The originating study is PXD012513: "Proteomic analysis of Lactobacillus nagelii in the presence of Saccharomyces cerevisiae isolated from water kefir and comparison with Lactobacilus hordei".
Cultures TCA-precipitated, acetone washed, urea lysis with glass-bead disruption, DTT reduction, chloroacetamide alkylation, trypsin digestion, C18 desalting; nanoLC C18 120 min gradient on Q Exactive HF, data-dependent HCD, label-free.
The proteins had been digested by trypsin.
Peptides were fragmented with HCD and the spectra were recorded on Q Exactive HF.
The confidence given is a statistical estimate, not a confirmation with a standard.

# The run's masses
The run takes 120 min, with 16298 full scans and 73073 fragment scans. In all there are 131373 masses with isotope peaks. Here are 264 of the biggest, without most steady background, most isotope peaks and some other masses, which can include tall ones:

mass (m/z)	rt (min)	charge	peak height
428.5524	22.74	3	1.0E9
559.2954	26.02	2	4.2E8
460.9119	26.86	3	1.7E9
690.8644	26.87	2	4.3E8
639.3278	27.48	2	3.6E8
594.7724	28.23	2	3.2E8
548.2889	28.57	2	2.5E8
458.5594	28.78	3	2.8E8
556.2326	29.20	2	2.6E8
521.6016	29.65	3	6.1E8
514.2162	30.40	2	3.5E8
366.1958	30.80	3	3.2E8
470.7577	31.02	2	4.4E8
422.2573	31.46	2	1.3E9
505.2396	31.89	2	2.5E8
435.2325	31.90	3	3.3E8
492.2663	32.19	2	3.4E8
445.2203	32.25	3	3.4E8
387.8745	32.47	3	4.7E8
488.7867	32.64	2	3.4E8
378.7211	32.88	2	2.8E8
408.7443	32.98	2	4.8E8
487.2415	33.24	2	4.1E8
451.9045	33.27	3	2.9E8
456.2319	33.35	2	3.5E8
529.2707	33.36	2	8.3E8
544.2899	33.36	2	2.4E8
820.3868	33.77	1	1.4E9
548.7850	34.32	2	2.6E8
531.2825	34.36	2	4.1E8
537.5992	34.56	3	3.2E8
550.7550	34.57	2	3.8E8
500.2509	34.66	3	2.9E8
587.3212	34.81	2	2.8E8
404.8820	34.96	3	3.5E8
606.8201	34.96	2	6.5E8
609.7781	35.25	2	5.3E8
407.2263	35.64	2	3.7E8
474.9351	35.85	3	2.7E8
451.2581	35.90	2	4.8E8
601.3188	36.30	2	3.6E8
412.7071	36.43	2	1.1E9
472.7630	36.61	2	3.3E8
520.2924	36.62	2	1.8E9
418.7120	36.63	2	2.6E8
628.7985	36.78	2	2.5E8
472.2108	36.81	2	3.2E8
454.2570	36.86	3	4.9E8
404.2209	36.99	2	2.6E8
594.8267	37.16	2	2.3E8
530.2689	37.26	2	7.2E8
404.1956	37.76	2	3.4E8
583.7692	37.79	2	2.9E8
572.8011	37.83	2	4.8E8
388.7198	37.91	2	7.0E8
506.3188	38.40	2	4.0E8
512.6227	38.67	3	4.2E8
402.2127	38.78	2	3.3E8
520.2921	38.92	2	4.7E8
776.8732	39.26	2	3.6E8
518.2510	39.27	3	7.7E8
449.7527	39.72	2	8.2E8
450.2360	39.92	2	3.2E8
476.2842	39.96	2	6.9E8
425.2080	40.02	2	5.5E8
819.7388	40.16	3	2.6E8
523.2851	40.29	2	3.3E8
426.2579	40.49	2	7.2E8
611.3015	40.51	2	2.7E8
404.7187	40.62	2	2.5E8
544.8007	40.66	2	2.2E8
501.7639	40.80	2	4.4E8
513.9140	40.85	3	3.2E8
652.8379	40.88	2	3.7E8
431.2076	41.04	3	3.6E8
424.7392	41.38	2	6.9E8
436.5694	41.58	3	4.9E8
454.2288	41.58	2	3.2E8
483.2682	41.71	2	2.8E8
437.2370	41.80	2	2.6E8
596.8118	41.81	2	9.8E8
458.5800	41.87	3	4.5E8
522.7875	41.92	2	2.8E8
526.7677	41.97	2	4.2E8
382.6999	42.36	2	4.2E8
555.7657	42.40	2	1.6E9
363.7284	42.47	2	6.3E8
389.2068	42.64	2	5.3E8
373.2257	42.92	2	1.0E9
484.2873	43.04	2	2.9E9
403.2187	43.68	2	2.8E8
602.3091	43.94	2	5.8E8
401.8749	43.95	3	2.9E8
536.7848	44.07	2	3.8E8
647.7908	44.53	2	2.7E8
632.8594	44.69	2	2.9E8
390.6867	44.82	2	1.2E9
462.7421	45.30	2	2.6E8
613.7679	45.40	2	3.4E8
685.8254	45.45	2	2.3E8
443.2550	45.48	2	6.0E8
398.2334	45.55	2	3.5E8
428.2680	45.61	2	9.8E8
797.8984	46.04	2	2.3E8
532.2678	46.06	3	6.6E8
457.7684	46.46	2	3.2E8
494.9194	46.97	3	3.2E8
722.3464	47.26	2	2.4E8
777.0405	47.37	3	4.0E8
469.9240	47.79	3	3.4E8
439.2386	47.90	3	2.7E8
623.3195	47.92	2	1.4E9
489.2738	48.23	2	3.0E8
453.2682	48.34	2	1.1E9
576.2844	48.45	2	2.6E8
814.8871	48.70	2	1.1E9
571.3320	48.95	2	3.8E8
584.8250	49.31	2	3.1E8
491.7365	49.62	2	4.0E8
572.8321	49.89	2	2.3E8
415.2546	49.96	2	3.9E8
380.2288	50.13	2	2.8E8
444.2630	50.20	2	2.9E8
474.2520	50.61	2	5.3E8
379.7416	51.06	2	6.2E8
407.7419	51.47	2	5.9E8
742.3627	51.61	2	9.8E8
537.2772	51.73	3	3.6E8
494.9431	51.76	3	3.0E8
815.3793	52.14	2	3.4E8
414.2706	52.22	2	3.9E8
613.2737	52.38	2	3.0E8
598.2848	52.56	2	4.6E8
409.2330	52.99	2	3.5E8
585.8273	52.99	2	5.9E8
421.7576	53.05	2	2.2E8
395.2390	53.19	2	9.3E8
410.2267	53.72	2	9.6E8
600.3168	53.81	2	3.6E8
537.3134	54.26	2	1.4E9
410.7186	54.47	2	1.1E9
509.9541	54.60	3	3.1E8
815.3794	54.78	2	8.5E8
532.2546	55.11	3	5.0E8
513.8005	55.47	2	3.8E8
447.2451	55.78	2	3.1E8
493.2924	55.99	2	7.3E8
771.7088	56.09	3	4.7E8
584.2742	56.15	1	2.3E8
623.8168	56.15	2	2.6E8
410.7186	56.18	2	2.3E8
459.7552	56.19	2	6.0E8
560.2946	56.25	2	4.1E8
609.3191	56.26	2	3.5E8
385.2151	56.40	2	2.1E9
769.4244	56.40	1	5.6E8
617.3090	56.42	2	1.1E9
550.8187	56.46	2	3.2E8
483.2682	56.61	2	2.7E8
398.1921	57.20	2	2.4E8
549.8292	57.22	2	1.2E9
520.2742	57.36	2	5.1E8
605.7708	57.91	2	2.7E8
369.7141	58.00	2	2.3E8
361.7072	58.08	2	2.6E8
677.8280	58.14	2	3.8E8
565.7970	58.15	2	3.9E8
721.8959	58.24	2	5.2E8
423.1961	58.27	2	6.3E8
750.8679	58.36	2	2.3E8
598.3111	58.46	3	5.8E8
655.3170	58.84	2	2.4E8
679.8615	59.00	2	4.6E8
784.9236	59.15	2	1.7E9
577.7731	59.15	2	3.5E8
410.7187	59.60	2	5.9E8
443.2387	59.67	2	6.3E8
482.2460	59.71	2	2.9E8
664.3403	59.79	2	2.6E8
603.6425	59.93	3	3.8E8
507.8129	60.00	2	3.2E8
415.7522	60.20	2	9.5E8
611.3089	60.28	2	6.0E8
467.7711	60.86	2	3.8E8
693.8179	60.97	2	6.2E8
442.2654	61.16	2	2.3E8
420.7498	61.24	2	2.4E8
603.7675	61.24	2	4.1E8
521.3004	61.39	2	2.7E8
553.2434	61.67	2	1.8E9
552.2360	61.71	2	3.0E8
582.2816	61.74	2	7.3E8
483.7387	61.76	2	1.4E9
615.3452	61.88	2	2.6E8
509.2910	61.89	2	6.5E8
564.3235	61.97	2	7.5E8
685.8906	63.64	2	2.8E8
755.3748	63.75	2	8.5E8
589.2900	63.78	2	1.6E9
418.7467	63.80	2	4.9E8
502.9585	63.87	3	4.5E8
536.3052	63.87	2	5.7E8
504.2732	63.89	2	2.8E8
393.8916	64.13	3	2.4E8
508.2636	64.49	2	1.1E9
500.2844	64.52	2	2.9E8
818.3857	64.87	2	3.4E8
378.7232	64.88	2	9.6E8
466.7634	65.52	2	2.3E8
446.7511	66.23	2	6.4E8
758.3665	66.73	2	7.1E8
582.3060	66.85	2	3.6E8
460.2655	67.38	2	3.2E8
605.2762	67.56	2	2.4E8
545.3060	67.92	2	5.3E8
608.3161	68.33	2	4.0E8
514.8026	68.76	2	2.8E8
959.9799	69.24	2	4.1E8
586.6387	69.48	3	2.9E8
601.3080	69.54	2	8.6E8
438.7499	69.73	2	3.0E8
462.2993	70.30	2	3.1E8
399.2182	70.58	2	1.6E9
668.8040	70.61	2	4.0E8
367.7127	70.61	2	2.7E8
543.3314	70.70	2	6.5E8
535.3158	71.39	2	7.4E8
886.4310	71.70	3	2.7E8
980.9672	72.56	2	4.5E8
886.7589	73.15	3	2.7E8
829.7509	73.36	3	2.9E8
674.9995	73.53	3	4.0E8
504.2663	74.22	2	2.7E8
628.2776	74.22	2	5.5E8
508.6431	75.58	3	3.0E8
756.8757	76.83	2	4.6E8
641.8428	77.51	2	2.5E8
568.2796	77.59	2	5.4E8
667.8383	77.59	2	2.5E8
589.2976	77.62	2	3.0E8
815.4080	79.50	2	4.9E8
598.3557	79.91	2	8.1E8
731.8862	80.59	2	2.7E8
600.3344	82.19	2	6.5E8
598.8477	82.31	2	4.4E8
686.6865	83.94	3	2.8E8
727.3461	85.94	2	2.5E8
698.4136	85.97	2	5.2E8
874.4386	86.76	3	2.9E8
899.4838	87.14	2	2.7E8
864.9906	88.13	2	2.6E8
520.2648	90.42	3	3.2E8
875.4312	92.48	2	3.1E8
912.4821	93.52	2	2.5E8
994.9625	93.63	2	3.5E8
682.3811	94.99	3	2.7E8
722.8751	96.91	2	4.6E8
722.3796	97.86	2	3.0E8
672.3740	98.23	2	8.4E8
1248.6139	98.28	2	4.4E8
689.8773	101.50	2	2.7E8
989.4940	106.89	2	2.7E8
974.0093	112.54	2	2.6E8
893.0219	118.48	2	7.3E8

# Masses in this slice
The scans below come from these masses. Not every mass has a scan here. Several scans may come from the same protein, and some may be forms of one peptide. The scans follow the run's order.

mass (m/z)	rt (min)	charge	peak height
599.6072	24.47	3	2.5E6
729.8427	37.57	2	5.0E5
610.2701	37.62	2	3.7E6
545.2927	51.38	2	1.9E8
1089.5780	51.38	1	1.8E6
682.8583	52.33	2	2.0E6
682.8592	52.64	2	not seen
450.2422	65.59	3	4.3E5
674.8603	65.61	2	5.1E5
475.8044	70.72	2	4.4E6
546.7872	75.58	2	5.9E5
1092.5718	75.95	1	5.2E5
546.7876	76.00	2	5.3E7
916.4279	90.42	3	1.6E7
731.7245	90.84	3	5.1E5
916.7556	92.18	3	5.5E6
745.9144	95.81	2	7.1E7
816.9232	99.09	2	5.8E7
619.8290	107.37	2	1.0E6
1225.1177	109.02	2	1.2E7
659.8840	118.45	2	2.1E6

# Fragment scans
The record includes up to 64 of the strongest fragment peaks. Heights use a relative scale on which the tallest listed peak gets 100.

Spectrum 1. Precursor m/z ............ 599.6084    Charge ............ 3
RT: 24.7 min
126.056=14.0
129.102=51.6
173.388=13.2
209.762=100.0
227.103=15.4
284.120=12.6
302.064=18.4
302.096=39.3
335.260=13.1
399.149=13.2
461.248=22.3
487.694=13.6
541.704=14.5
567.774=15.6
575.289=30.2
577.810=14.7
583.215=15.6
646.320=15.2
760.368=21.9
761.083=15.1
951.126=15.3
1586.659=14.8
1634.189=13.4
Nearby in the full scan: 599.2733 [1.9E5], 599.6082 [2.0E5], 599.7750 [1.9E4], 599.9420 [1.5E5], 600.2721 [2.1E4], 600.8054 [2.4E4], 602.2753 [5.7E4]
Match: no peptide assigned

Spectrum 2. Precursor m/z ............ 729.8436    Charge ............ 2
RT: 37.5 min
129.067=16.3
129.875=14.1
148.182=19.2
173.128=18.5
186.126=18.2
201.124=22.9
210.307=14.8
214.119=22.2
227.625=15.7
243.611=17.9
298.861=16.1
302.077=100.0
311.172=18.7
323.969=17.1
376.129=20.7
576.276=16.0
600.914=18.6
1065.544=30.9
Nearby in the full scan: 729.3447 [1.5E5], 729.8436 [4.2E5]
Match: no peptide assigned

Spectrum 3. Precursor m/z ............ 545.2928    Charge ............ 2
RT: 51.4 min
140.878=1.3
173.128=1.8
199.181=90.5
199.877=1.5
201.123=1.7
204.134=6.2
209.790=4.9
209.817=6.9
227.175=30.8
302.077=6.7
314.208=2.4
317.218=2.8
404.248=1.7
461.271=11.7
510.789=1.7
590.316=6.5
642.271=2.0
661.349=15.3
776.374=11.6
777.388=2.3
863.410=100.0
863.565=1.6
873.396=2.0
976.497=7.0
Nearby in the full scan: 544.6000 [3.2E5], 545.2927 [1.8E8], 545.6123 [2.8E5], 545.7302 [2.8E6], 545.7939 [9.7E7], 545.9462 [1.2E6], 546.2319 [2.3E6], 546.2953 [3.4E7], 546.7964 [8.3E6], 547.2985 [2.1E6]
Match: LLSDAEGSLGK
Reliability: 99%
Source protein: 2-Cys peroxiredoxin (BSQ49_00585, A0A3Q8CER3, Liquorilactobacillus hordei)
Ions assigned: y2 = 204.134; y3 = 317.218; y4 = 404.248; y5 = 461.271; y6 = 590.316; y7 = 661.349; y8 = 776.374; y9 = 863.410; y10 = 976.497; b2 = 227.175; b3 = 314.208; a2 = 199.181; int. LS-CO = 173.128; int. LS = 201.123

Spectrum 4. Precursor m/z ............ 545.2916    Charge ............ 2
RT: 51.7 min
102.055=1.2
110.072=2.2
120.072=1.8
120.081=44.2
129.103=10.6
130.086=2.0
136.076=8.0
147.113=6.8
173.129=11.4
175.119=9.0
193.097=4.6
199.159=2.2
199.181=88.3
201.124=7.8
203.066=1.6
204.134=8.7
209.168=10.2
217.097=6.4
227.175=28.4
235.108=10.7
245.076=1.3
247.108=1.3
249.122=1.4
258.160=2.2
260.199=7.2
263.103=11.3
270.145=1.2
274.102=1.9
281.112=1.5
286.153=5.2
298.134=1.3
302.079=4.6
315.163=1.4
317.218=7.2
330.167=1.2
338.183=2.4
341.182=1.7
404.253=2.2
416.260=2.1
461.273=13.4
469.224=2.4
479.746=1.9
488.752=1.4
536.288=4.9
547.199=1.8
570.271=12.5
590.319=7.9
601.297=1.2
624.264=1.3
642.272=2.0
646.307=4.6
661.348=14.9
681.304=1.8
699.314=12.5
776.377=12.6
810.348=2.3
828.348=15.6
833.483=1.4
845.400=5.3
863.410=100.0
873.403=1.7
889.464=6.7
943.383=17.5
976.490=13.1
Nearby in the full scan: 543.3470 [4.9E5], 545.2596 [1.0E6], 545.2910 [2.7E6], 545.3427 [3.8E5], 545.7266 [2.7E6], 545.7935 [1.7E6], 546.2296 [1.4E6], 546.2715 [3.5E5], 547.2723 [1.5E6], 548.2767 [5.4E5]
The same precursor as scan 3 and at about the same time. Shared peaks include that scan's y3, y4, y5, y6, y7, y8, y9 and y10.
Match: LLSDAEGSLGK
Reliability: 99%
Source protein: 2-Cys peroxiredoxin (BSQ49_00585, A0A3Q8CER3, Liquorilactobacillus hordei)
Ions assigned: y1 = 147.113; y2 = 204.134; y3 = 317.218; y4 = 404.253; y5 = 461.273; y6 = 590.319; y7 = 661.348; y8 = 776.377; y9 = 863.410; y10 = 976.490; y10^2+ = 488.752; b2 = 227.175; y1-H2O = 129.103; y1-NH3 = 130.086; y9-H2O = 845.400; y10-H2O^2+ = 479.746; b2-H2O = 209.168; a2 = 199.181; parent-H2O^2+ = 536.288; int. LS-CO = 173.129; int. LS = 201.124; int. SD = 203.066; int. SDA = 274.102; Imm-E = 102.055
Likely also present: FDEETMYR, 2+, precursor 545.73. Ions: y1 = 175.119; b2 = 263.103; y2 = 338.183; y3 = 469.224; y4 = 570.271; y5 = 699.314; y7 = 943.383

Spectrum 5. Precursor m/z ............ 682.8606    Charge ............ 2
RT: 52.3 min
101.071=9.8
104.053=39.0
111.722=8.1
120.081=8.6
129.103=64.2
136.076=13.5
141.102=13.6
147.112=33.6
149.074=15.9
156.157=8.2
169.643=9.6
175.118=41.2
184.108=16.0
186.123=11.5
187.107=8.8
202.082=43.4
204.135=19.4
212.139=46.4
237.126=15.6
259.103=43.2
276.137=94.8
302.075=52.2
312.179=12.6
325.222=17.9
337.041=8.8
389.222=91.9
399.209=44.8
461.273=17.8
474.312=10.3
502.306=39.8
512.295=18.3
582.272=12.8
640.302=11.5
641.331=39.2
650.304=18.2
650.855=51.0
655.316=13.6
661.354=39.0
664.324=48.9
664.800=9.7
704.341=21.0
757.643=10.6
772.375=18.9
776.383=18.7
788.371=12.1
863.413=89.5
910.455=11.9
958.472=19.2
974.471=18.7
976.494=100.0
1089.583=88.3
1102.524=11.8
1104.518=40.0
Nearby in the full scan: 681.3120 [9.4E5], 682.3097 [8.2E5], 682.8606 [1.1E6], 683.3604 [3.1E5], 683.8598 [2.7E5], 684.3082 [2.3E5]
Relative to scan 3, this peptide measures about 275.14 Da heavier. Recurring here: scan 3's y2, y5, y7, y8, y9 and y10. Shifted by that mass: that scan's b2 to 502.306 (b4 here).
Match: M[Oxidation]KLLSDAEGSLGK
Reliability: 99%
Source protein: 2-Cys peroxiredoxin (BSQ49_00585, A0A3Q8CER3, Liquorilactobacillus hordei)
Ions assigned: y1 = 147.112; y2 = 204.135; y5 = 461.273; y7 = 661.354; y8 = 776.383; y9 = 863.413; y10 = 976.494; y11 = 1089.583; b2 = 276.137; b3 = 389.222; b4 = 502.306; y1-H2O = 129.103; y2-H2O = 186.123; y2-NH3 = 187.107; b2-CH4SO = 212.139; b3-CH4SO = 325.222; a4 = 474.312; Imm-M = 104.053

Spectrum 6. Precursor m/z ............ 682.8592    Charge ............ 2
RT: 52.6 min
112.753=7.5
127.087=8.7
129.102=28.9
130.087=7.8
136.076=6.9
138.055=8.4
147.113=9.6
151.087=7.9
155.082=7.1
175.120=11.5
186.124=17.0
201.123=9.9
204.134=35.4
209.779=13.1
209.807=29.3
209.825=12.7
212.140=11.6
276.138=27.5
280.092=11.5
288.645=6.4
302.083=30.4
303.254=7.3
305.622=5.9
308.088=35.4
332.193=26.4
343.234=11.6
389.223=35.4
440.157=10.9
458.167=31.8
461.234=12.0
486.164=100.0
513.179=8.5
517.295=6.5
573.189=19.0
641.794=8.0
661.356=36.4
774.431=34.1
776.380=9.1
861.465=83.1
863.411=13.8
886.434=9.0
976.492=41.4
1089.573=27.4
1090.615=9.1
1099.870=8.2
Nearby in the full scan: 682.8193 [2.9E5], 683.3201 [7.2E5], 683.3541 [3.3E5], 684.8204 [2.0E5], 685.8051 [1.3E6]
The same precursor as scan 5 and at about the same time. Recurring here: that scan's b3, y1, y2, y7, y8, y9, y10 and y11.
Match: M[Oxidation]KLLSDAEGSLGK
Reliability: 99%
Source protein: 2-Cys peroxiredoxin (BSQ49_00585, A0A3Q8CER3, Liquorilactobacillus hordei)
Ions assigned: y1 = 147.113; y2 = 204.134; y7 = 661.356; y8 = 776.380; y9 = 863.411; y10 = 976.492; y11 = 1089.573; b2 = 276.138; b3 = 389.223; y1-H2O = 129.102; y1-NH3 = 130.087; y2-H2O = 186.124; b2-CH4SO = 212.140; b8-H2O = 886.434

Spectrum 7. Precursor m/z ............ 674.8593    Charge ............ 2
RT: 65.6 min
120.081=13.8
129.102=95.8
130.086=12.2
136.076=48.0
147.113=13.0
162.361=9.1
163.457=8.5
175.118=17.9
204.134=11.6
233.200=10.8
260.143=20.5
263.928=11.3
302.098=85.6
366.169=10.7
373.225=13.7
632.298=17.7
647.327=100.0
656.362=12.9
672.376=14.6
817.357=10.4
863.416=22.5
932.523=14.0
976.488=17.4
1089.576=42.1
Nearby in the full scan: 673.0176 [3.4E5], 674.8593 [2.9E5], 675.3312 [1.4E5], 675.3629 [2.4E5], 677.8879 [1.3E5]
Compared with scan 6, the neutral mass is about 16.00 Da lighter. Recurring here: scan 6's y1, y2, y9, y10 and y11. Moved by the same mass: that scan's b2 to 260.143, b3 to 373.225.
Match: MKLLSDAEGSLGK
Reliability: 90%
Source protein: 2-Cys peroxiredoxin (BSQ49_00585, A0A3Q8CER3, Liquorilactobacillus hordei)
Ions assigned: y1 = 147.113; y2 = 204.134; y9 = 863.416; y10 = 976.488; y11 = 1089.576; b2 = 260.143; b3 = 373.225; y1-H2O = 129.102; y1-NH3 = 130.086

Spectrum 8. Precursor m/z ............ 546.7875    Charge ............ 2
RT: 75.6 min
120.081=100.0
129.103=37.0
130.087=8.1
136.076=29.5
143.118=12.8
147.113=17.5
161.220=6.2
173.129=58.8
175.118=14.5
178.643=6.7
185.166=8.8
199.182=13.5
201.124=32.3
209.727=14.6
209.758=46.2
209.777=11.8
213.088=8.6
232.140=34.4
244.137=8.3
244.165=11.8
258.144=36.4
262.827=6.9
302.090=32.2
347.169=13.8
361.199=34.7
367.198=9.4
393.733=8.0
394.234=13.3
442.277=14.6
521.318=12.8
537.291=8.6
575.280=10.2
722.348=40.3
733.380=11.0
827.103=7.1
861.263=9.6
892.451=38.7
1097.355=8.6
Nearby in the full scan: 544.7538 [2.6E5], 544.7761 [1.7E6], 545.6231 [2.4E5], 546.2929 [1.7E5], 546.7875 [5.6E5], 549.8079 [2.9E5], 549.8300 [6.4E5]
Match: SIGIFVEDGR
Reliability: 99%
Source protein: 2-Cys peroxiredoxin (BSQ49_00585, A0A3Q8CER3, Liquorilactobacillus hordei)
Ions assigned: y1 = 175.118; y2 = 232.140; y3 = 347.169; y5 = 575.280; y6 = 722.348; y8 = 892.451; b2 = 201.124; b3 = 258.144; a2 = 173.129; Imm-F = 120.081

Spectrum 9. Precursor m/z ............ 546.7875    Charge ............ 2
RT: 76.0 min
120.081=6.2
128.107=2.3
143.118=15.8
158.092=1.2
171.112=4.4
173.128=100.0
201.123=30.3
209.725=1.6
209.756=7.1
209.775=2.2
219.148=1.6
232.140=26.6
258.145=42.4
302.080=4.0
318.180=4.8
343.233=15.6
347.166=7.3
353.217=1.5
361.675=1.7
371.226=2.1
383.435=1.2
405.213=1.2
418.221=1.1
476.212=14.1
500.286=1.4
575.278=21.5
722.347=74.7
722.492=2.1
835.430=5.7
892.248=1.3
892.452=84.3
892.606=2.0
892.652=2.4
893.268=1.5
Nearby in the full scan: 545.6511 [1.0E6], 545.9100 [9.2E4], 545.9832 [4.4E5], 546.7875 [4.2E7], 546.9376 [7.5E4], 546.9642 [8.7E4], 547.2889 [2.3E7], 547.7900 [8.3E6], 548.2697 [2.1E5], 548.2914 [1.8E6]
The same precursor as scan 8 and at about the same time. The peaks in common include scan 8's b2, b3, y2, y3, y5, y6 and y8.
Match: SIGIFVEDGR
Reliability: 99%
Source protein: 2-Cys peroxiredoxin (BSQ49_00585, A0A3Q8CER3, Liquorilactobacillus hordei)
Ions assigned: y2 = 232.140; y3 = 347.166; y4 = 476.212; y5 = 575.278; y6 = 722.347; y6^2+ = 361.675; y7 = 835.430; y7^2+ = 418.221; y8 = 892.452; b2 = 201.123; b3 = 258.145; b4 = 371.226; y1-NH3 = 158.092; b4-H2O = 353.217; b5-H2O = 500.286; a2 = 173.128; a4 = 343.233; int. IG-CO = 143.118; int. IG = 171.112; int. GIF = 318.180; Imm-F = 120.081

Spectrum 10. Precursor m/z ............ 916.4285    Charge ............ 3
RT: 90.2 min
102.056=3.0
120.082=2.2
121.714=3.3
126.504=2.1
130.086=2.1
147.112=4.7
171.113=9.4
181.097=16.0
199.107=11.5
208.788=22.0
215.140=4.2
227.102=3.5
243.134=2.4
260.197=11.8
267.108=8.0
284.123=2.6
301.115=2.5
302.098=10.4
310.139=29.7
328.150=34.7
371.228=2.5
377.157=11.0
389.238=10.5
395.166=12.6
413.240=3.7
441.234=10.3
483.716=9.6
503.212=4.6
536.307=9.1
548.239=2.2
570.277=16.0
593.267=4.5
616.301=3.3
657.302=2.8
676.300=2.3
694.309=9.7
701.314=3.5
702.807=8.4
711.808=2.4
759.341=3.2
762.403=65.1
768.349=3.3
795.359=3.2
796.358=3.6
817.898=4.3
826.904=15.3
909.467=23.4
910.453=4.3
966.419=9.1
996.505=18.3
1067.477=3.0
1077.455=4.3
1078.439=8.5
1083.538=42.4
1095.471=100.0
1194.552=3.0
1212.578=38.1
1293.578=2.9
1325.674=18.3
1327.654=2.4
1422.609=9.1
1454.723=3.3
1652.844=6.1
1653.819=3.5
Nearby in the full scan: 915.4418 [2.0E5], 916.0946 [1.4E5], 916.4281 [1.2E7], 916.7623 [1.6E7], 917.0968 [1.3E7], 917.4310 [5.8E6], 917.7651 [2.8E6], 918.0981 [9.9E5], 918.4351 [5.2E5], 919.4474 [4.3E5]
Match: HEQPTTTNGEPTEIESSFPEFELK
Reliability: 99%
Source protein: 2-Cys peroxiredoxin (BSQ49_00585, A0A3Q8CER3, Liquorilactobacillus hordei)
Ions assigned: y1 = 147.112; y2 = 260.197; y3 = 389.238; y4 = 536.307; y6 = 762.403; y7 = 909.467; y8 = 996.505; y9 = 1083.538; y10 = 1212.578; y11 = 1325.674; y14^2+ = 826.904; b2 = 267.108; b3 = 395.166; b5 = 593.267; b6 = 694.309; b7 = 795.359; b9 = 966.419; b9^2+ = 483.716; b10 = 1095.471; b10^2+ = 548.239; b12 = 1293.578; b13 = 1422.609; b13^2+ = 711.808; b14^2+ = 768.349; y1-NH3 = 130.086; y3-H2O = 371.228; y10-H2O = 1194.552; y14-H2O^2+ = 817.898; b3-H2O = 377.157; b6-H2O = 676.300; b10-H2O = 1077.455; b10-NH3 = 1078.439; b13-H2O^2+ = 702.807; b14-H2O^2+ = 759.341; a10 = 1067.477; int. PT-CO = 171.113; int. PT-H2O = 181.097; int. PT = 199.107; int. EI-CO = 215.140; int. EP = 227.102; int. EI = 243.134; int. GEP = 284.123; int. NGE = 301.115; int. EPT-H2O = 310.139; int. EPT = 328.150; int. PTEI = 441.234; int. PEFE = 503.212; int. PTEIE = 570.277; int. PEFEL = 616.301; Imm-E = 102.056; Imm-F = 120.082

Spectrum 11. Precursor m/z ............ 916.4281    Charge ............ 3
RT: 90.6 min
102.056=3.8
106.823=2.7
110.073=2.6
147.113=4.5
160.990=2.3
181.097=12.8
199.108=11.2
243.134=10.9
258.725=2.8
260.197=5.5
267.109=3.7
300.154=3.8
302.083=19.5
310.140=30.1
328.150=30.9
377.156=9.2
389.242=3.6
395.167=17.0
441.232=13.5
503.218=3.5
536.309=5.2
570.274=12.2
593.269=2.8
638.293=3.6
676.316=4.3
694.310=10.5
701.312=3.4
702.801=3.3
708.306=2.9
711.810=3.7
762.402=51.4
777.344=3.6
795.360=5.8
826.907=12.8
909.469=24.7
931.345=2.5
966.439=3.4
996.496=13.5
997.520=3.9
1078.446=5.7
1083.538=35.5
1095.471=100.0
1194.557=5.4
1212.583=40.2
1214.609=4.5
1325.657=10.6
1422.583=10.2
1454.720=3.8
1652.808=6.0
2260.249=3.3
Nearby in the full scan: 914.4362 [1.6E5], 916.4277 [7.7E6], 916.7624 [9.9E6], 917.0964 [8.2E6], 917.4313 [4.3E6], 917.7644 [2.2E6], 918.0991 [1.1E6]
Same precursor as scan 10 and at about the same time. Recurring here: that scan's y4, y6, y7, y8, y9, y10, y11 and y14^2+.
Match: HEQPTTTNGEPTEIESSFPEFELK
Reliability: 99%
Source protein: 2-Cys peroxiredoxin (BSQ49_00585, A0A3Q8CER3, Liquorilactobacillus hordei)
Ions assigned: y1 = 147.113; y2 = 260.197; y3 = 389.242; y4 = 536.309; y6 = 762.402; y7 = 909.469; y8 = 996.496; y9 = 1083.538; y10 = 1212.583; y11 = 1325.657; y12 = 1454.720; y14 = 1652.808; y14^2+ = 826.907; b2 = 267.109; b3 = 395.167; b5 = 593.269; b6 = 694.310; b7 = 795.360; b9 = 966.439; b10 = 1095.471; b13^2+ = 711.810; y10-H2O = 1194.557; b3-H2O = 377.156; b10-NH3 = 1078.446; b13-H2O^2+ = 702.801; int. PT-H2O = 181.097; int. PT = 199.108; int. EI = 243.134; int. PTT = 300.154; int. EPT-H2O = 310.140; int. EPT = 328.150; int. PTEI = 441.232; int. PEFE = 503.218; int. PTEIE = 570.274; Imm-E = 102.056; Imm-H = 110.073

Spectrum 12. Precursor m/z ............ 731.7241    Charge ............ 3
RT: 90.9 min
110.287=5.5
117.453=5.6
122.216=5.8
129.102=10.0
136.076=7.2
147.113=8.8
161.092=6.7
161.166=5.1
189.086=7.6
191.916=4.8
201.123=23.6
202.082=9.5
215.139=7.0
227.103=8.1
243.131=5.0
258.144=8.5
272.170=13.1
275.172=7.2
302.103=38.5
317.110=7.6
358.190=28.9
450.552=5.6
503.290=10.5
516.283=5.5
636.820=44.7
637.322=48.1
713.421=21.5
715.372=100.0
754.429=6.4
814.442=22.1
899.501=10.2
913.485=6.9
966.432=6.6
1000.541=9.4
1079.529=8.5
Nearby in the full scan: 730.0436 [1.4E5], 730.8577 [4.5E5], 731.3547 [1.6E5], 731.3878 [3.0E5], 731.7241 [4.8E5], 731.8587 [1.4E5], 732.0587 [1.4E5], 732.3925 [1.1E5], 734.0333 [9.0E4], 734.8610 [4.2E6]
Match: NSDISGKYTLISVVPDINTR with an M+1 precursor
Reliability: 90%
Source protein: 2-Cys peroxiredoxin (BSQ49_00585, A0A3Q8CER3, Liquorilactobacillus hordei)
Ions assigned: y4 = 503.290; y6 = 715.372; y6^2+ = 358.190; y7 = 814.442; y9 = 1000.541; b2 = 202.082; b3 = 317.110; b10 = 1079.529; int. ISG = 258.144; Imm-Y = 136.076

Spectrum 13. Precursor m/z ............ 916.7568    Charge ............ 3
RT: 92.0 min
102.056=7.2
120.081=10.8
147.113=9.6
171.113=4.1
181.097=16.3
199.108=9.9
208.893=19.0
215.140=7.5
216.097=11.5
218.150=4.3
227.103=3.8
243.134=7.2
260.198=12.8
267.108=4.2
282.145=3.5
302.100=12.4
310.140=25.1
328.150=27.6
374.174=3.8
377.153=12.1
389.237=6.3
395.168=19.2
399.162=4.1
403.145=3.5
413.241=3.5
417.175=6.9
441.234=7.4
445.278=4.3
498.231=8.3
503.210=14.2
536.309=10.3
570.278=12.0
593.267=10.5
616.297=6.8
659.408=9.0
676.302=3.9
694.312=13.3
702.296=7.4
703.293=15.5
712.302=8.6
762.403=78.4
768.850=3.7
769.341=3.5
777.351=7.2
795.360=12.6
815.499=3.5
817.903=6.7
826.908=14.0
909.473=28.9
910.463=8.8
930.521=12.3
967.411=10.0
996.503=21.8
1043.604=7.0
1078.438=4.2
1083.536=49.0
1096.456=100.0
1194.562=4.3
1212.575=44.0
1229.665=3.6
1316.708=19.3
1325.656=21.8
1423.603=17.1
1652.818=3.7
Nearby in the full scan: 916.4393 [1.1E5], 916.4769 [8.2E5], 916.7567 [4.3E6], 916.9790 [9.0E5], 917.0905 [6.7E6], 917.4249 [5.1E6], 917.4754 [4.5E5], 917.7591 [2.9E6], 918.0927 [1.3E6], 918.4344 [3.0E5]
Compared with scan 10, the neutral mass is about 0.98 Da heavier. Shared peaks include scan 10's y4, y6, y7, y8, y9, y10, y11 and y14^2+. Shifted by that mass, divided by the ion's charge: scan 10's b9 to 967.411, b10 to 1096.456, b13 to 1423.603, b13^2+ to 712.302, b14^2+ to 768.850.
Match: HEQPTTTN[Deamidated]GEPTEIESSFPEFELK
Reliability: 95%
Source protein: 2-Cys peroxiredoxin (BSQ49_00585, A0A3Q8CER3, Liquorilactobacillus hordei)
Ions assigned: y1 = 147.113; y2 = 260.198; y3 = 389.237; y4 = 536.309; y6 = 762.403; y7 = 909.473; y8 = 996.503; y9 = 1083.536; y10 = 1212.575; y11 = 1325.656; y14 = 1652.818; y14^2+ = 826.908; b2 = 267.108; b3 = 395.168; b5 = 593.267; b6 = 694.312; b7 = 795.360; b9 = 967.411; b10 = 1096.456; b13 = 1423.603; b13^2+ = 712.302; b14^2+ = 768.850; y10-H2O = 1194.562; y14-H2O^2+ = 817.903; b3-H2O = 377.153; b6-H2O = 676.302; b7-H2O = 777.351; b10-H2O = 1078.438; b13-H2O^2+ = 703.293; int. PT-CO = 171.113; int. PT-H2O = 181.097; int. PT = 199.108; int. EI-CO = 215.140; int. EP = 227.103; int. EI = 243.134; int. N[Deamidated]GE = 302.100; int. EPT-H2O = 310.140; int. EPT = 328.150; int. FPE = 374.174; int. TN[Deamidated]GE = 403.145; int. PTEI = 441.234; int. PEFE = 503.210; int. PTEIE = 570.278; int. PEFEL = 616.297; Imm-E = 102.056; Imm-F = 120.081

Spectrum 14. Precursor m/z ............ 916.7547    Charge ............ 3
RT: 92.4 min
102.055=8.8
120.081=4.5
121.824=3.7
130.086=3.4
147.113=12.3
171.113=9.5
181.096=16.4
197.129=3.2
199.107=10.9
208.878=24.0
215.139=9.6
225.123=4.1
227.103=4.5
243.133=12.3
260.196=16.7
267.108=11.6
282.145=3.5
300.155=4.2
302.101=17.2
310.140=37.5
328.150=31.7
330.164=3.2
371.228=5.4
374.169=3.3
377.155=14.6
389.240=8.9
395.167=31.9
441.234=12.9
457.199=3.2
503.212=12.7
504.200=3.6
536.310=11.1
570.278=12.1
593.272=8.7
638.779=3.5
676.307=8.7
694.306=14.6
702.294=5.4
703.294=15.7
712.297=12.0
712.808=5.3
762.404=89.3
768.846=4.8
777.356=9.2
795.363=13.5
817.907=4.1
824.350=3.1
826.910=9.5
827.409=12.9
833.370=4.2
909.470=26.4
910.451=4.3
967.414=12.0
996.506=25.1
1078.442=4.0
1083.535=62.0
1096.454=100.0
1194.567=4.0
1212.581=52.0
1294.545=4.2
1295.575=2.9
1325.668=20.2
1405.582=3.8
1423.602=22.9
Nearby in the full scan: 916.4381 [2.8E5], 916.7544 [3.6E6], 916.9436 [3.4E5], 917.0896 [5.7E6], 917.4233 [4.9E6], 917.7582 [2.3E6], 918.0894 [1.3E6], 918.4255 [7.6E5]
The same precursor as scan 13 and at about the same time. The peaks in common include scan 13's y4, y6, y7, y8, y9, y10, y11 and y14^2+.
Match: HEQPTTTN[Deamidated]GEPTEIESSFPEFELK
Reliability: 95%
Source protein: 2-Cys peroxiredoxin (BSQ49_00585, A0A3Q8CER3, Liquorilactobacillus hordei)
Ions assigned: y1 = 147.113; y2 = 260.196; y3 = 389.240; y4 = 536.310; y6 = 762.404; y7 = 909.470; y8 = 996.506; y9 = 1083.535; y10 = 1212.581; y11 = 1325.668; y14^2+ = 826.910; b2 = 267.108; b3 = 395.167; b5 = 593.272; b6 = 694.306; b7 = 795.363; b9 = 967.414; b10 = 1096.454; b12 = 1294.545; b13 = 1423.602; b13^2+ = 712.297; b14^2+ = 768.846; b15^2+ = 833.370; y1-NH3 = 130.086; y3-H2O = 371.228; y10-H2O = 1194.567; y14-H2O^2+ = 817.907; b3-H2O = 377.155; b6-H2O = 676.307; b7-H2O = 777.356; b10-H2O = 1078.442; b12-H2O^2+ = 638.779; b13-H2O = 1405.582; b13-H2O^2+ = 703.294; b15-H2O^2+ = 824.350; int. PT-CO = 171.113; int. PT-H2O = 181.096; int. PT = 199.107; int. EI-CO = 215.139; int. EI-H2O = 225.123; int. EP = 227.103; int. EI = 243.133; int. PTT-H2O = 282.145; int. PTT = 300.155; int. N[Deamidated]GE = 302.101; int. EPT-H2O = 310.140; int. EPT = 328.150; int. IES = 330.164; int. FPE = 374.169; int. PTEI = 441.234; int. PEFE = 503.212; int. PTEIE = 570.278; Imm-E = 102.055; Imm-F = 120.081; y14^2+ M+1 = 827.409

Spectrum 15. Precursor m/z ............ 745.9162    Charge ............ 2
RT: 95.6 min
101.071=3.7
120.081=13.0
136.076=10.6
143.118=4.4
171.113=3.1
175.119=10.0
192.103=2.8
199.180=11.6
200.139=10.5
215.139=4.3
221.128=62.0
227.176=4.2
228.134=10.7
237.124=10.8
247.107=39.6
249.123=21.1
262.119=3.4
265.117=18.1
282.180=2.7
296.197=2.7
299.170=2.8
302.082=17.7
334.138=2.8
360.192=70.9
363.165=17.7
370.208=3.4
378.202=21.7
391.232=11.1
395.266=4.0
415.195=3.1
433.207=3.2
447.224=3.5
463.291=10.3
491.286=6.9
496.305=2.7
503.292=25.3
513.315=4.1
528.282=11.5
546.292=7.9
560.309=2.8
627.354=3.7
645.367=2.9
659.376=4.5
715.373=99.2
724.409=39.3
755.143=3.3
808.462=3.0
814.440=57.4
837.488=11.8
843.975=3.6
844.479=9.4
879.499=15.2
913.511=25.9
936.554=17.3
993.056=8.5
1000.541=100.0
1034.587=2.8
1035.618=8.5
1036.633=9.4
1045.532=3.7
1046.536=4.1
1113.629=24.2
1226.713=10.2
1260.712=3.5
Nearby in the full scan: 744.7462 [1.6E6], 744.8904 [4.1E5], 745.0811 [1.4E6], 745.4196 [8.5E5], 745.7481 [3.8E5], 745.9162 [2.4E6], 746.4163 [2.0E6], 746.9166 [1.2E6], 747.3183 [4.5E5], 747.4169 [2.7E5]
Match: YTLISVVPDINTR
Reliability: 99%
Source protein: 2-Cys peroxiredoxin (BSQ49_00585, A0A3Q8CER3, Liquorilactobacillus hordei)
Ions assigned: y1 = 175.119; y4 = 503.292; y6 = 715.373; y7 = 814.440; y8 = 913.511; y9 = 1000.541; y10 = 1113.629; y11 = 1226.713; b2 = 265.117; b3 = 378.202; b4 = 491.286; b2-H2O = 247.107; b3-H2O = 360.192; b5-H2O = 560.309; b6-H2O = 659.376; a2 = 237.124; a4 = 463.291; int. LI-CO = 199.180; int. IN-CO = 200.139; int. TL = 215.139; int. LI = 227.176; int. IN = 228.134; int. VVP = 296.197; Imm-Y = 136.076
Likely also present: TFNLAALQNSHVVIPNPQIR, 3+, precursor 744.75. Ions: b2 = 249.123; b3 = 363.165; y4 = 513.315; y5 = 627.354; y6 = 724.409; y7 = 837.488

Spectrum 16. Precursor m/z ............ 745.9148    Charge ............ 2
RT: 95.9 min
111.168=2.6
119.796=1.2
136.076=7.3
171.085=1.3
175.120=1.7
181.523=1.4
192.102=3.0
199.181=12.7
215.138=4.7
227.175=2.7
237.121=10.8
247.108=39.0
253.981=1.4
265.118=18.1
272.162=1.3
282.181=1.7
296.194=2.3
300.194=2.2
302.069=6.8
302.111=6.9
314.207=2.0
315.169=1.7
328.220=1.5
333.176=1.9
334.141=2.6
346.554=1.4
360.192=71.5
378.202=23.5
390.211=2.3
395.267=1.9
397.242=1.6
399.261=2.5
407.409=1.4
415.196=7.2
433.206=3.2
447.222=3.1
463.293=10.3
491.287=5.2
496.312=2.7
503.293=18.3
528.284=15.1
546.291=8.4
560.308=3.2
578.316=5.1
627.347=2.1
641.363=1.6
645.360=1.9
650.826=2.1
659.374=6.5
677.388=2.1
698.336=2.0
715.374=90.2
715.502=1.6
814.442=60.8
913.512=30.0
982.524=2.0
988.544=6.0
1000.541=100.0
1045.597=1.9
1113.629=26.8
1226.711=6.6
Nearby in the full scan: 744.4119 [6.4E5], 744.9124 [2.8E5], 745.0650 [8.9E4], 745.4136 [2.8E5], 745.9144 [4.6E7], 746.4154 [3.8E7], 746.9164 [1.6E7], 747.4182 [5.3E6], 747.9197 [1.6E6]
The same precursor as scan 15 and at about the same time. Shared peaks include that scan's y1, y4, y6, y7, y8, y9, y10 and y11.
Match: YTLISVVPDINTR
Reliability: 99%
Source protein: 2-Cys peroxiredoxin (BSQ49_00585, A0A3Q8CER3, Liquorilactobacillus hordei)
Ions assigned: y1 = 175.120; y3 = 390.211; y4 = 503.293; y6 = 715.374; y7 = 814.442; y8 = 913.512; y9 = 1000.541; y10 = 1113.629; y11 = 1226.711; b2 = 265.118; b3 = 378.202; b4 = 491.287; b5 = 578.316; b6 = 677.388; b9 = 988.544; y9-H2O = 982.524; b2-H2O = 247.108; b3-H2O = 360.192; b5-H2O = 560.308; b6-H2O = 659.374; a2 = 237.121; a4 = 463.293; int. LI-CO = 199.181; int. TL = 215.138; int. LI = 227.175; int. ISV-H2O = 282.181; int. ISV = 300.194; int. LIS = 314.207; int. ISVV = 399.261; Imm-Y = 136.076

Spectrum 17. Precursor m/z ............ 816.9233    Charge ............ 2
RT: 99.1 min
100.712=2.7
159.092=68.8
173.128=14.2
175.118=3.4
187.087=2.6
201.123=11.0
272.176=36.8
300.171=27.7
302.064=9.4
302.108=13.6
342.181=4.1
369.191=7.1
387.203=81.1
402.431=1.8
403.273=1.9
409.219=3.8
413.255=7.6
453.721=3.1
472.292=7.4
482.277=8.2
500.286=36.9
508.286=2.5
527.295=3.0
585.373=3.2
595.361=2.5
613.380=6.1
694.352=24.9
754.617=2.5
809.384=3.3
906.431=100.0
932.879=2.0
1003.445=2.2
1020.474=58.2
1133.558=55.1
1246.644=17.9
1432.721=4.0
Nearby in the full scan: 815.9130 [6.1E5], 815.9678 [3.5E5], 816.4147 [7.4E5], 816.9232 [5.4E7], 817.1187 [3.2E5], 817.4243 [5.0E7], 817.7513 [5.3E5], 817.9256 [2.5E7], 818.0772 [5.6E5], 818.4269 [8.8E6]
Match: SIWILNPDGEVAYR
Reliability: 99%
Source protein: 2-Cys peroxiredoxin (BSQ49_00585, A0A3Q8CER3, Liquorilactobacillus hordei)
Ions assigned: y1 = 175.118; y3 = 409.219; y4 = 508.286; y6 = 694.352; y7 = 809.384; y8 = 906.431; y8^2+ = 453.721; y9 = 1020.474; y10 = 1133.558; y11 = 1246.644; y12 = 1432.721; b2 = 201.123; b3 = 387.203; b4 = 500.286; y9-NH3 = 1003.445; b3-H2O = 369.191; b4-H2O = 482.277; b5-H2O = 595.361; a2 = 173.128; a4 = 472.292; int. IW-CO = 272.176; int. IW = 300.171; int. IWI = 413.255; int. WILN = 527.295; Imm-W = 159.092

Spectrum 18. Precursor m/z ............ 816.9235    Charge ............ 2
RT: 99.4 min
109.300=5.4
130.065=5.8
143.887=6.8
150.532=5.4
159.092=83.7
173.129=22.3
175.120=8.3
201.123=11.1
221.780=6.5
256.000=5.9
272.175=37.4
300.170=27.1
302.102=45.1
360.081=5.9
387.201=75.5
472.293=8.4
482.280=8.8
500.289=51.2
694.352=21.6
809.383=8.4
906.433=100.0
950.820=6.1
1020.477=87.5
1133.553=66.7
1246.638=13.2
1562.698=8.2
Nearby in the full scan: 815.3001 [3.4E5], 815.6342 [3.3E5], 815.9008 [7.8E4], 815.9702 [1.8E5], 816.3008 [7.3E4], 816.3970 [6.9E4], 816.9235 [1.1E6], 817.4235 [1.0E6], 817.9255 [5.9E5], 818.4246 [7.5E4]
Same precursor as scan 17 and at about the same time. Shared peaks include scan 17's b4, y1, y6, y7, y8, y9, y10 and y11.
Match: SIWILNPDGEVAYR
Reliability: 99%
Source protein: 2-Cys peroxiredoxin (BSQ49_00585, A0A3Q8CER3, Liquorilactobacillus hordei)
Ions assigned: y1 = 175.120; y6 = 694.352; y7 = 809.383; y8 = 906.433; y9 = 1020.477; y10 = 1133.553; y11 = 1246.638; b2 = 201.123; b3 = 387.201; b4 = 500.289; b4-H2O = 482.280; a2 = 173.129; a4 = 472.293; int. IW-CO = 272.175; int. IW = 300.170; Imm-W = 159.092

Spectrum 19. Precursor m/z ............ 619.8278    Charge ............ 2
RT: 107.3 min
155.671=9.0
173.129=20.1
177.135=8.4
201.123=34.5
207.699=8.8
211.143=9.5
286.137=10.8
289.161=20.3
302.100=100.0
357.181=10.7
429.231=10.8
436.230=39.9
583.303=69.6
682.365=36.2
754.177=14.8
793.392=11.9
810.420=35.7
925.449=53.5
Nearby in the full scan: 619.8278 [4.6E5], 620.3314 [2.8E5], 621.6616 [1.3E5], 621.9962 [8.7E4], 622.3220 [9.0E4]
Match: LSLDQVFFGGR
Reliability: 99%
Source protein: PadR family transcriptional regulator (BSQ49_03735, A0A3S6QN48, Liquorilactobacillus hordei)
Ions assigned: y3 = 289.161; y4 = 436.230; y5 = 583.303; y6 = 682.365; y7 = 810.420; y8 = 925.449; b2 = 201.123; b4 = 429.231; y7-NH3 = 793.392; a2 = 173.129

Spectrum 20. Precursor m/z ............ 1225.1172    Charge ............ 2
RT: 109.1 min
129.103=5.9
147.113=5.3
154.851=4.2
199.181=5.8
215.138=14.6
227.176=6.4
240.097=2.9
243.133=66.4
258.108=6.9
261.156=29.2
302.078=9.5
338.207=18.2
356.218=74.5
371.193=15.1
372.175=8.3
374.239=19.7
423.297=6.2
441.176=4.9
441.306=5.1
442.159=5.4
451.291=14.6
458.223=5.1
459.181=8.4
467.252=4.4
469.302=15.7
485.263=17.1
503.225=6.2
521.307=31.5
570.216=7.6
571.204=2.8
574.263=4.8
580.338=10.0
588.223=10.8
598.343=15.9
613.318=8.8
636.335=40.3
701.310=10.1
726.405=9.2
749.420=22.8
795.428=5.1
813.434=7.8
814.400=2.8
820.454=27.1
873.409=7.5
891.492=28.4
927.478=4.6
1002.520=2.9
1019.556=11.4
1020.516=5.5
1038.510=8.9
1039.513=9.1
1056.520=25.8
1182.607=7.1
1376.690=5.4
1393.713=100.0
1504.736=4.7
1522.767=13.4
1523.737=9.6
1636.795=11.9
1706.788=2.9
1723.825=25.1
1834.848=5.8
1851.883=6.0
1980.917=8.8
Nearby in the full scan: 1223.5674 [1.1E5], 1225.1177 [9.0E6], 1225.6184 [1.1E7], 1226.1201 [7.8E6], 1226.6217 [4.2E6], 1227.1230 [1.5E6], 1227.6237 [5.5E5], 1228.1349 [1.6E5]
Match: ELIIEQSNEPNYQAALDFLNK
Reliability: 99%
Source protein: 2-Cys peroxiredoxin (BSQ49_00585, A0A3Q8CER3, Liquorilactobacillus hordei)
Ions assigned: y1 = 147.113; y2 = 261.156; y3 = 374.239; y4 = 521.307; y5 = 636.335; y6 = 749.420; y7 = 820.454; y8 = 891.492; y9 = 1019.556; y10 = 1182.607; y12 = 1393.713; y14 = 1636.795; y15 = 1723.825; y16 = 1851.883; y17 = 1980.917; b2 = 243.133; b3 = 356.218; b4 = 469.302; b5 = 598.343; b6 = 726.405; b7 = 813.434; b8 = 927.478; b9 = 1056.520; y1-H2O = 129.103; y9-NH3 = 1002.520; y12-NH3 = 1376.690; y13-H2O = 1504.736; y15-NH3 = 1706.788; y16-NH3 = 1834.848; b3-H2O = 338.207; b4-H2O = 451.291; b5-H2O = 580.338; b7-H2O = 795.428; b9-H2O = 1038.510; a2 = 215.138; a4 = 441.306; int. LI-CO = 199.181; int. LI = 227.176; int. EQ-H2O = 240.097; int. EQ = 258.108; int. IEQ = 371.193; int. IEQS = 458.223; int. EQSN = 459.181; int. PNYQ = 503.225; int. PNYQA = 574.263; b9-H2O M+1 = 1039.513

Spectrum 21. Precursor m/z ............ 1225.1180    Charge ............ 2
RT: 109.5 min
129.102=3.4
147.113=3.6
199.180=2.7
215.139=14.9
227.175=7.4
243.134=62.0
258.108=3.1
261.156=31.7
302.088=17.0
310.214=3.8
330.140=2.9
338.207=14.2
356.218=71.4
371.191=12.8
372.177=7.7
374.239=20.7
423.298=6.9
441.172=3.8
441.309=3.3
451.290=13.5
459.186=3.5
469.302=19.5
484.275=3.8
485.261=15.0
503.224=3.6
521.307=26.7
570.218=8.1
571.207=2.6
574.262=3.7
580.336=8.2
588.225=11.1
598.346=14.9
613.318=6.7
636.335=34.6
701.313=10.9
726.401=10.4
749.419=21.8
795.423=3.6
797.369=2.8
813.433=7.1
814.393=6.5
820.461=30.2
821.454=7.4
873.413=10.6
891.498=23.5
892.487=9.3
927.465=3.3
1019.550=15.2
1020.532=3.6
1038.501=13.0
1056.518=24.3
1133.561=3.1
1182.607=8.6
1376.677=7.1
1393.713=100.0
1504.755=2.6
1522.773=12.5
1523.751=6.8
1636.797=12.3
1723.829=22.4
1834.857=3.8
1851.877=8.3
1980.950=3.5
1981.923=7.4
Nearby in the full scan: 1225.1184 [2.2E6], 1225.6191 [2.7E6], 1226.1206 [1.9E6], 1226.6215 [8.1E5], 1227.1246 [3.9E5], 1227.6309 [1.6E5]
Same precursor as scan 20 and at about the same time. Recurring here: that scan's y8, y9, y10, y12, y14, y15, y16 and y17.
Match: ELIIEQSNEPNYQAALDFLNK
Reliability: 99%
Source protein: 2-Cys peroxiredoxin (BSQ49_00585, A0A3Q8CER3, Liquorilactobacillus hordei)
Ions assigned: y1 = 147.113; y2 = 261.156; y3 = 374.239; y4 = 521.307; y5 = 636.335; y6 = 749.419; y7 = 820.461; y8 = 891.498; y9 = 1019.550; y10 = 1182.607; y12 = 1393.713; y14 = 1636.797; y15 = 1723.829; y16 = 1851.877; y17 = 1980.950; b2 = 243.134; b3 = 356.218; b4 = 469.302; b5 = 598.346; b6 = 726.401; b7 = 813.433; b9 = 1056.518; y1-H2O = 129.102; y12-NH3 = 1376.677; y13-H2O = 1504.755; y16-NH3 = 1834.857; b3-H2O = 338.207; b4-H2O = 451.290; b5-H2O = 580.336; b7-H2O = 795.423; b9-H2O = 1038.501; a2 = 215.139; a4 = 441.309; int. LI-CO = 199.180; int. LI = 227.175; int. EQ = 258.108; int. QSN = 330.140; int. IEQ = 371.191; int. EQSN = 459.186; int. IIEQ = 484.275; int. PNYQ = 503.224; int. PNYQA = 574.262

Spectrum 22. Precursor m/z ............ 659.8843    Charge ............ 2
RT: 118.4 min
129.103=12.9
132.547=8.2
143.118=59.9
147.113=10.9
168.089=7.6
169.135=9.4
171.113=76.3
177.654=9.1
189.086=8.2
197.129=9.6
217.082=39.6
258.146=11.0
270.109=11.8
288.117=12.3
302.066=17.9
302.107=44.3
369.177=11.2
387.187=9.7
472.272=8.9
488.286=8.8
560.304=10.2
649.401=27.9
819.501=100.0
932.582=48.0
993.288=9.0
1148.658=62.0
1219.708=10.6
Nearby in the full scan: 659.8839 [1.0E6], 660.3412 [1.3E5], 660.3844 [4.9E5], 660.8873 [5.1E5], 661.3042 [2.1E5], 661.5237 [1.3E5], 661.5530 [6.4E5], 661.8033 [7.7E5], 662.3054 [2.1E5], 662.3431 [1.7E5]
Match: VASELGIFELLK
Reliability: 99%
Source protein: Bacitracin ABC transporter ATP-binding protein (BSQ49_01320, A0A3S6QMC9, Liquorilactobacillus hordei)
Ions assigned: y1 = 147.113; y5 = 649.401; y7 = 819.501; y8 = 932.582; y10 = 1148.658; y11 = 1219.708; b2 = 171.113; b3 = 258.146; b4 = 387.187; y1-H2O = 129.103; b4-H2O = 369.177; a2 = 143.118; int. SE-CO = 189.086; int. SE = 217.082; int. ASE-H2O = 270.109; int. ASE = 288.117

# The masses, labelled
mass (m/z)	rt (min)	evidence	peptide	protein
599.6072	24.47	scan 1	unknown	-
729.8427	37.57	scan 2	unknown	-
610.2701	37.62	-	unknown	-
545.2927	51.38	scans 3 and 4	LLSDAEGSLGK	2-Cys peroxiredoxin (A0A3Q8CER3)
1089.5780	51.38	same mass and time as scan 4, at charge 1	LLSDAEGSLGK	2-Cys peroxiredoxin (A0A3Q8CER3)
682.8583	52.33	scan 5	M[Oxidation]KLLSDAEGSLGK	2-Cys peroxiredoxin (A0A3Q8CER3)
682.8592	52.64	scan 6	M[Oxidation]KLLSDAEGSLGK	2-Cys peroxiredoxin (A0A3Q8CER3)
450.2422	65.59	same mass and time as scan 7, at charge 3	MKLLSDAEGSLGK	2-Cys peroxiredoxin (A0A3Q8CER3)
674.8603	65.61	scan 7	MKLLSDAEGSLGK	2-Cys peroxiredoxin (A0A3Q8CER3)
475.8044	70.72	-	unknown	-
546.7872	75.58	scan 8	SIGIFVEDGR	2-Cys peroxiredoxin (A0A3Q8CER3)
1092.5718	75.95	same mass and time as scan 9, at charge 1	SIGIFVEDGR	2-Cys peroxiredoxin (A0A3Q8CER3)
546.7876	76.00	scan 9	SIGIFVEDGR	2-Cys peroxiredoxin (A0A3Q8CER3)
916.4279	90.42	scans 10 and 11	HEQPTTTNGEPTEIESSFPEFELK	2-Cys peroxiredoxin (A0A3Q8CER3)
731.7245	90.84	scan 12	NSDISGKYTLISVVPDINTR with an M+1 precursor	2-Cys peroxiredoxin (A0A3Q8CER3)
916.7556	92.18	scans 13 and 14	HEQPTTTN[Deamidated]GEPTEIESSFPEFELK	2-Cys peroxiredoxin (A0A3Q8CER3)
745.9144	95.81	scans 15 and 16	YTLISVVPDINTR	2-Cys peroxiredoxin (A0A3Q8CER3)
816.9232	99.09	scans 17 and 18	SIWILNPDGEVAYR	2-Cys peroxiredoxin (A0A3Q8CER3)
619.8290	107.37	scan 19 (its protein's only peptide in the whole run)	LSLDQVFFGGR	PadR family transcriptional regulator (A0A3S6QN48) (rests on one peptide)
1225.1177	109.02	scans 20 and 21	ELIIEQSNEPNYQAALDFLNK	2-Cys peroxiredoxin (A0A3Q8CER3)
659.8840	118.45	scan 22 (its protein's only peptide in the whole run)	VASELGIFELLK	Bacitracin ABC transporter ATP-binding protein (A0A3S6QMC9) (rests on one peptide)

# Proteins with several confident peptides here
- Scans 3, 4, 5, 6, 7, 8, 9, 10, 11, 12, 13, 14, 15, 16, 17, 18, 20 and 21: 8 peptides of 2-Cys peroxiredoxin (BSQ49_00585, A0A3Q8CER3, Liquorilactobacillus hordei). These scans cover residues 6-29, 38-57, 101-123 and 128-162 of its 164 residues.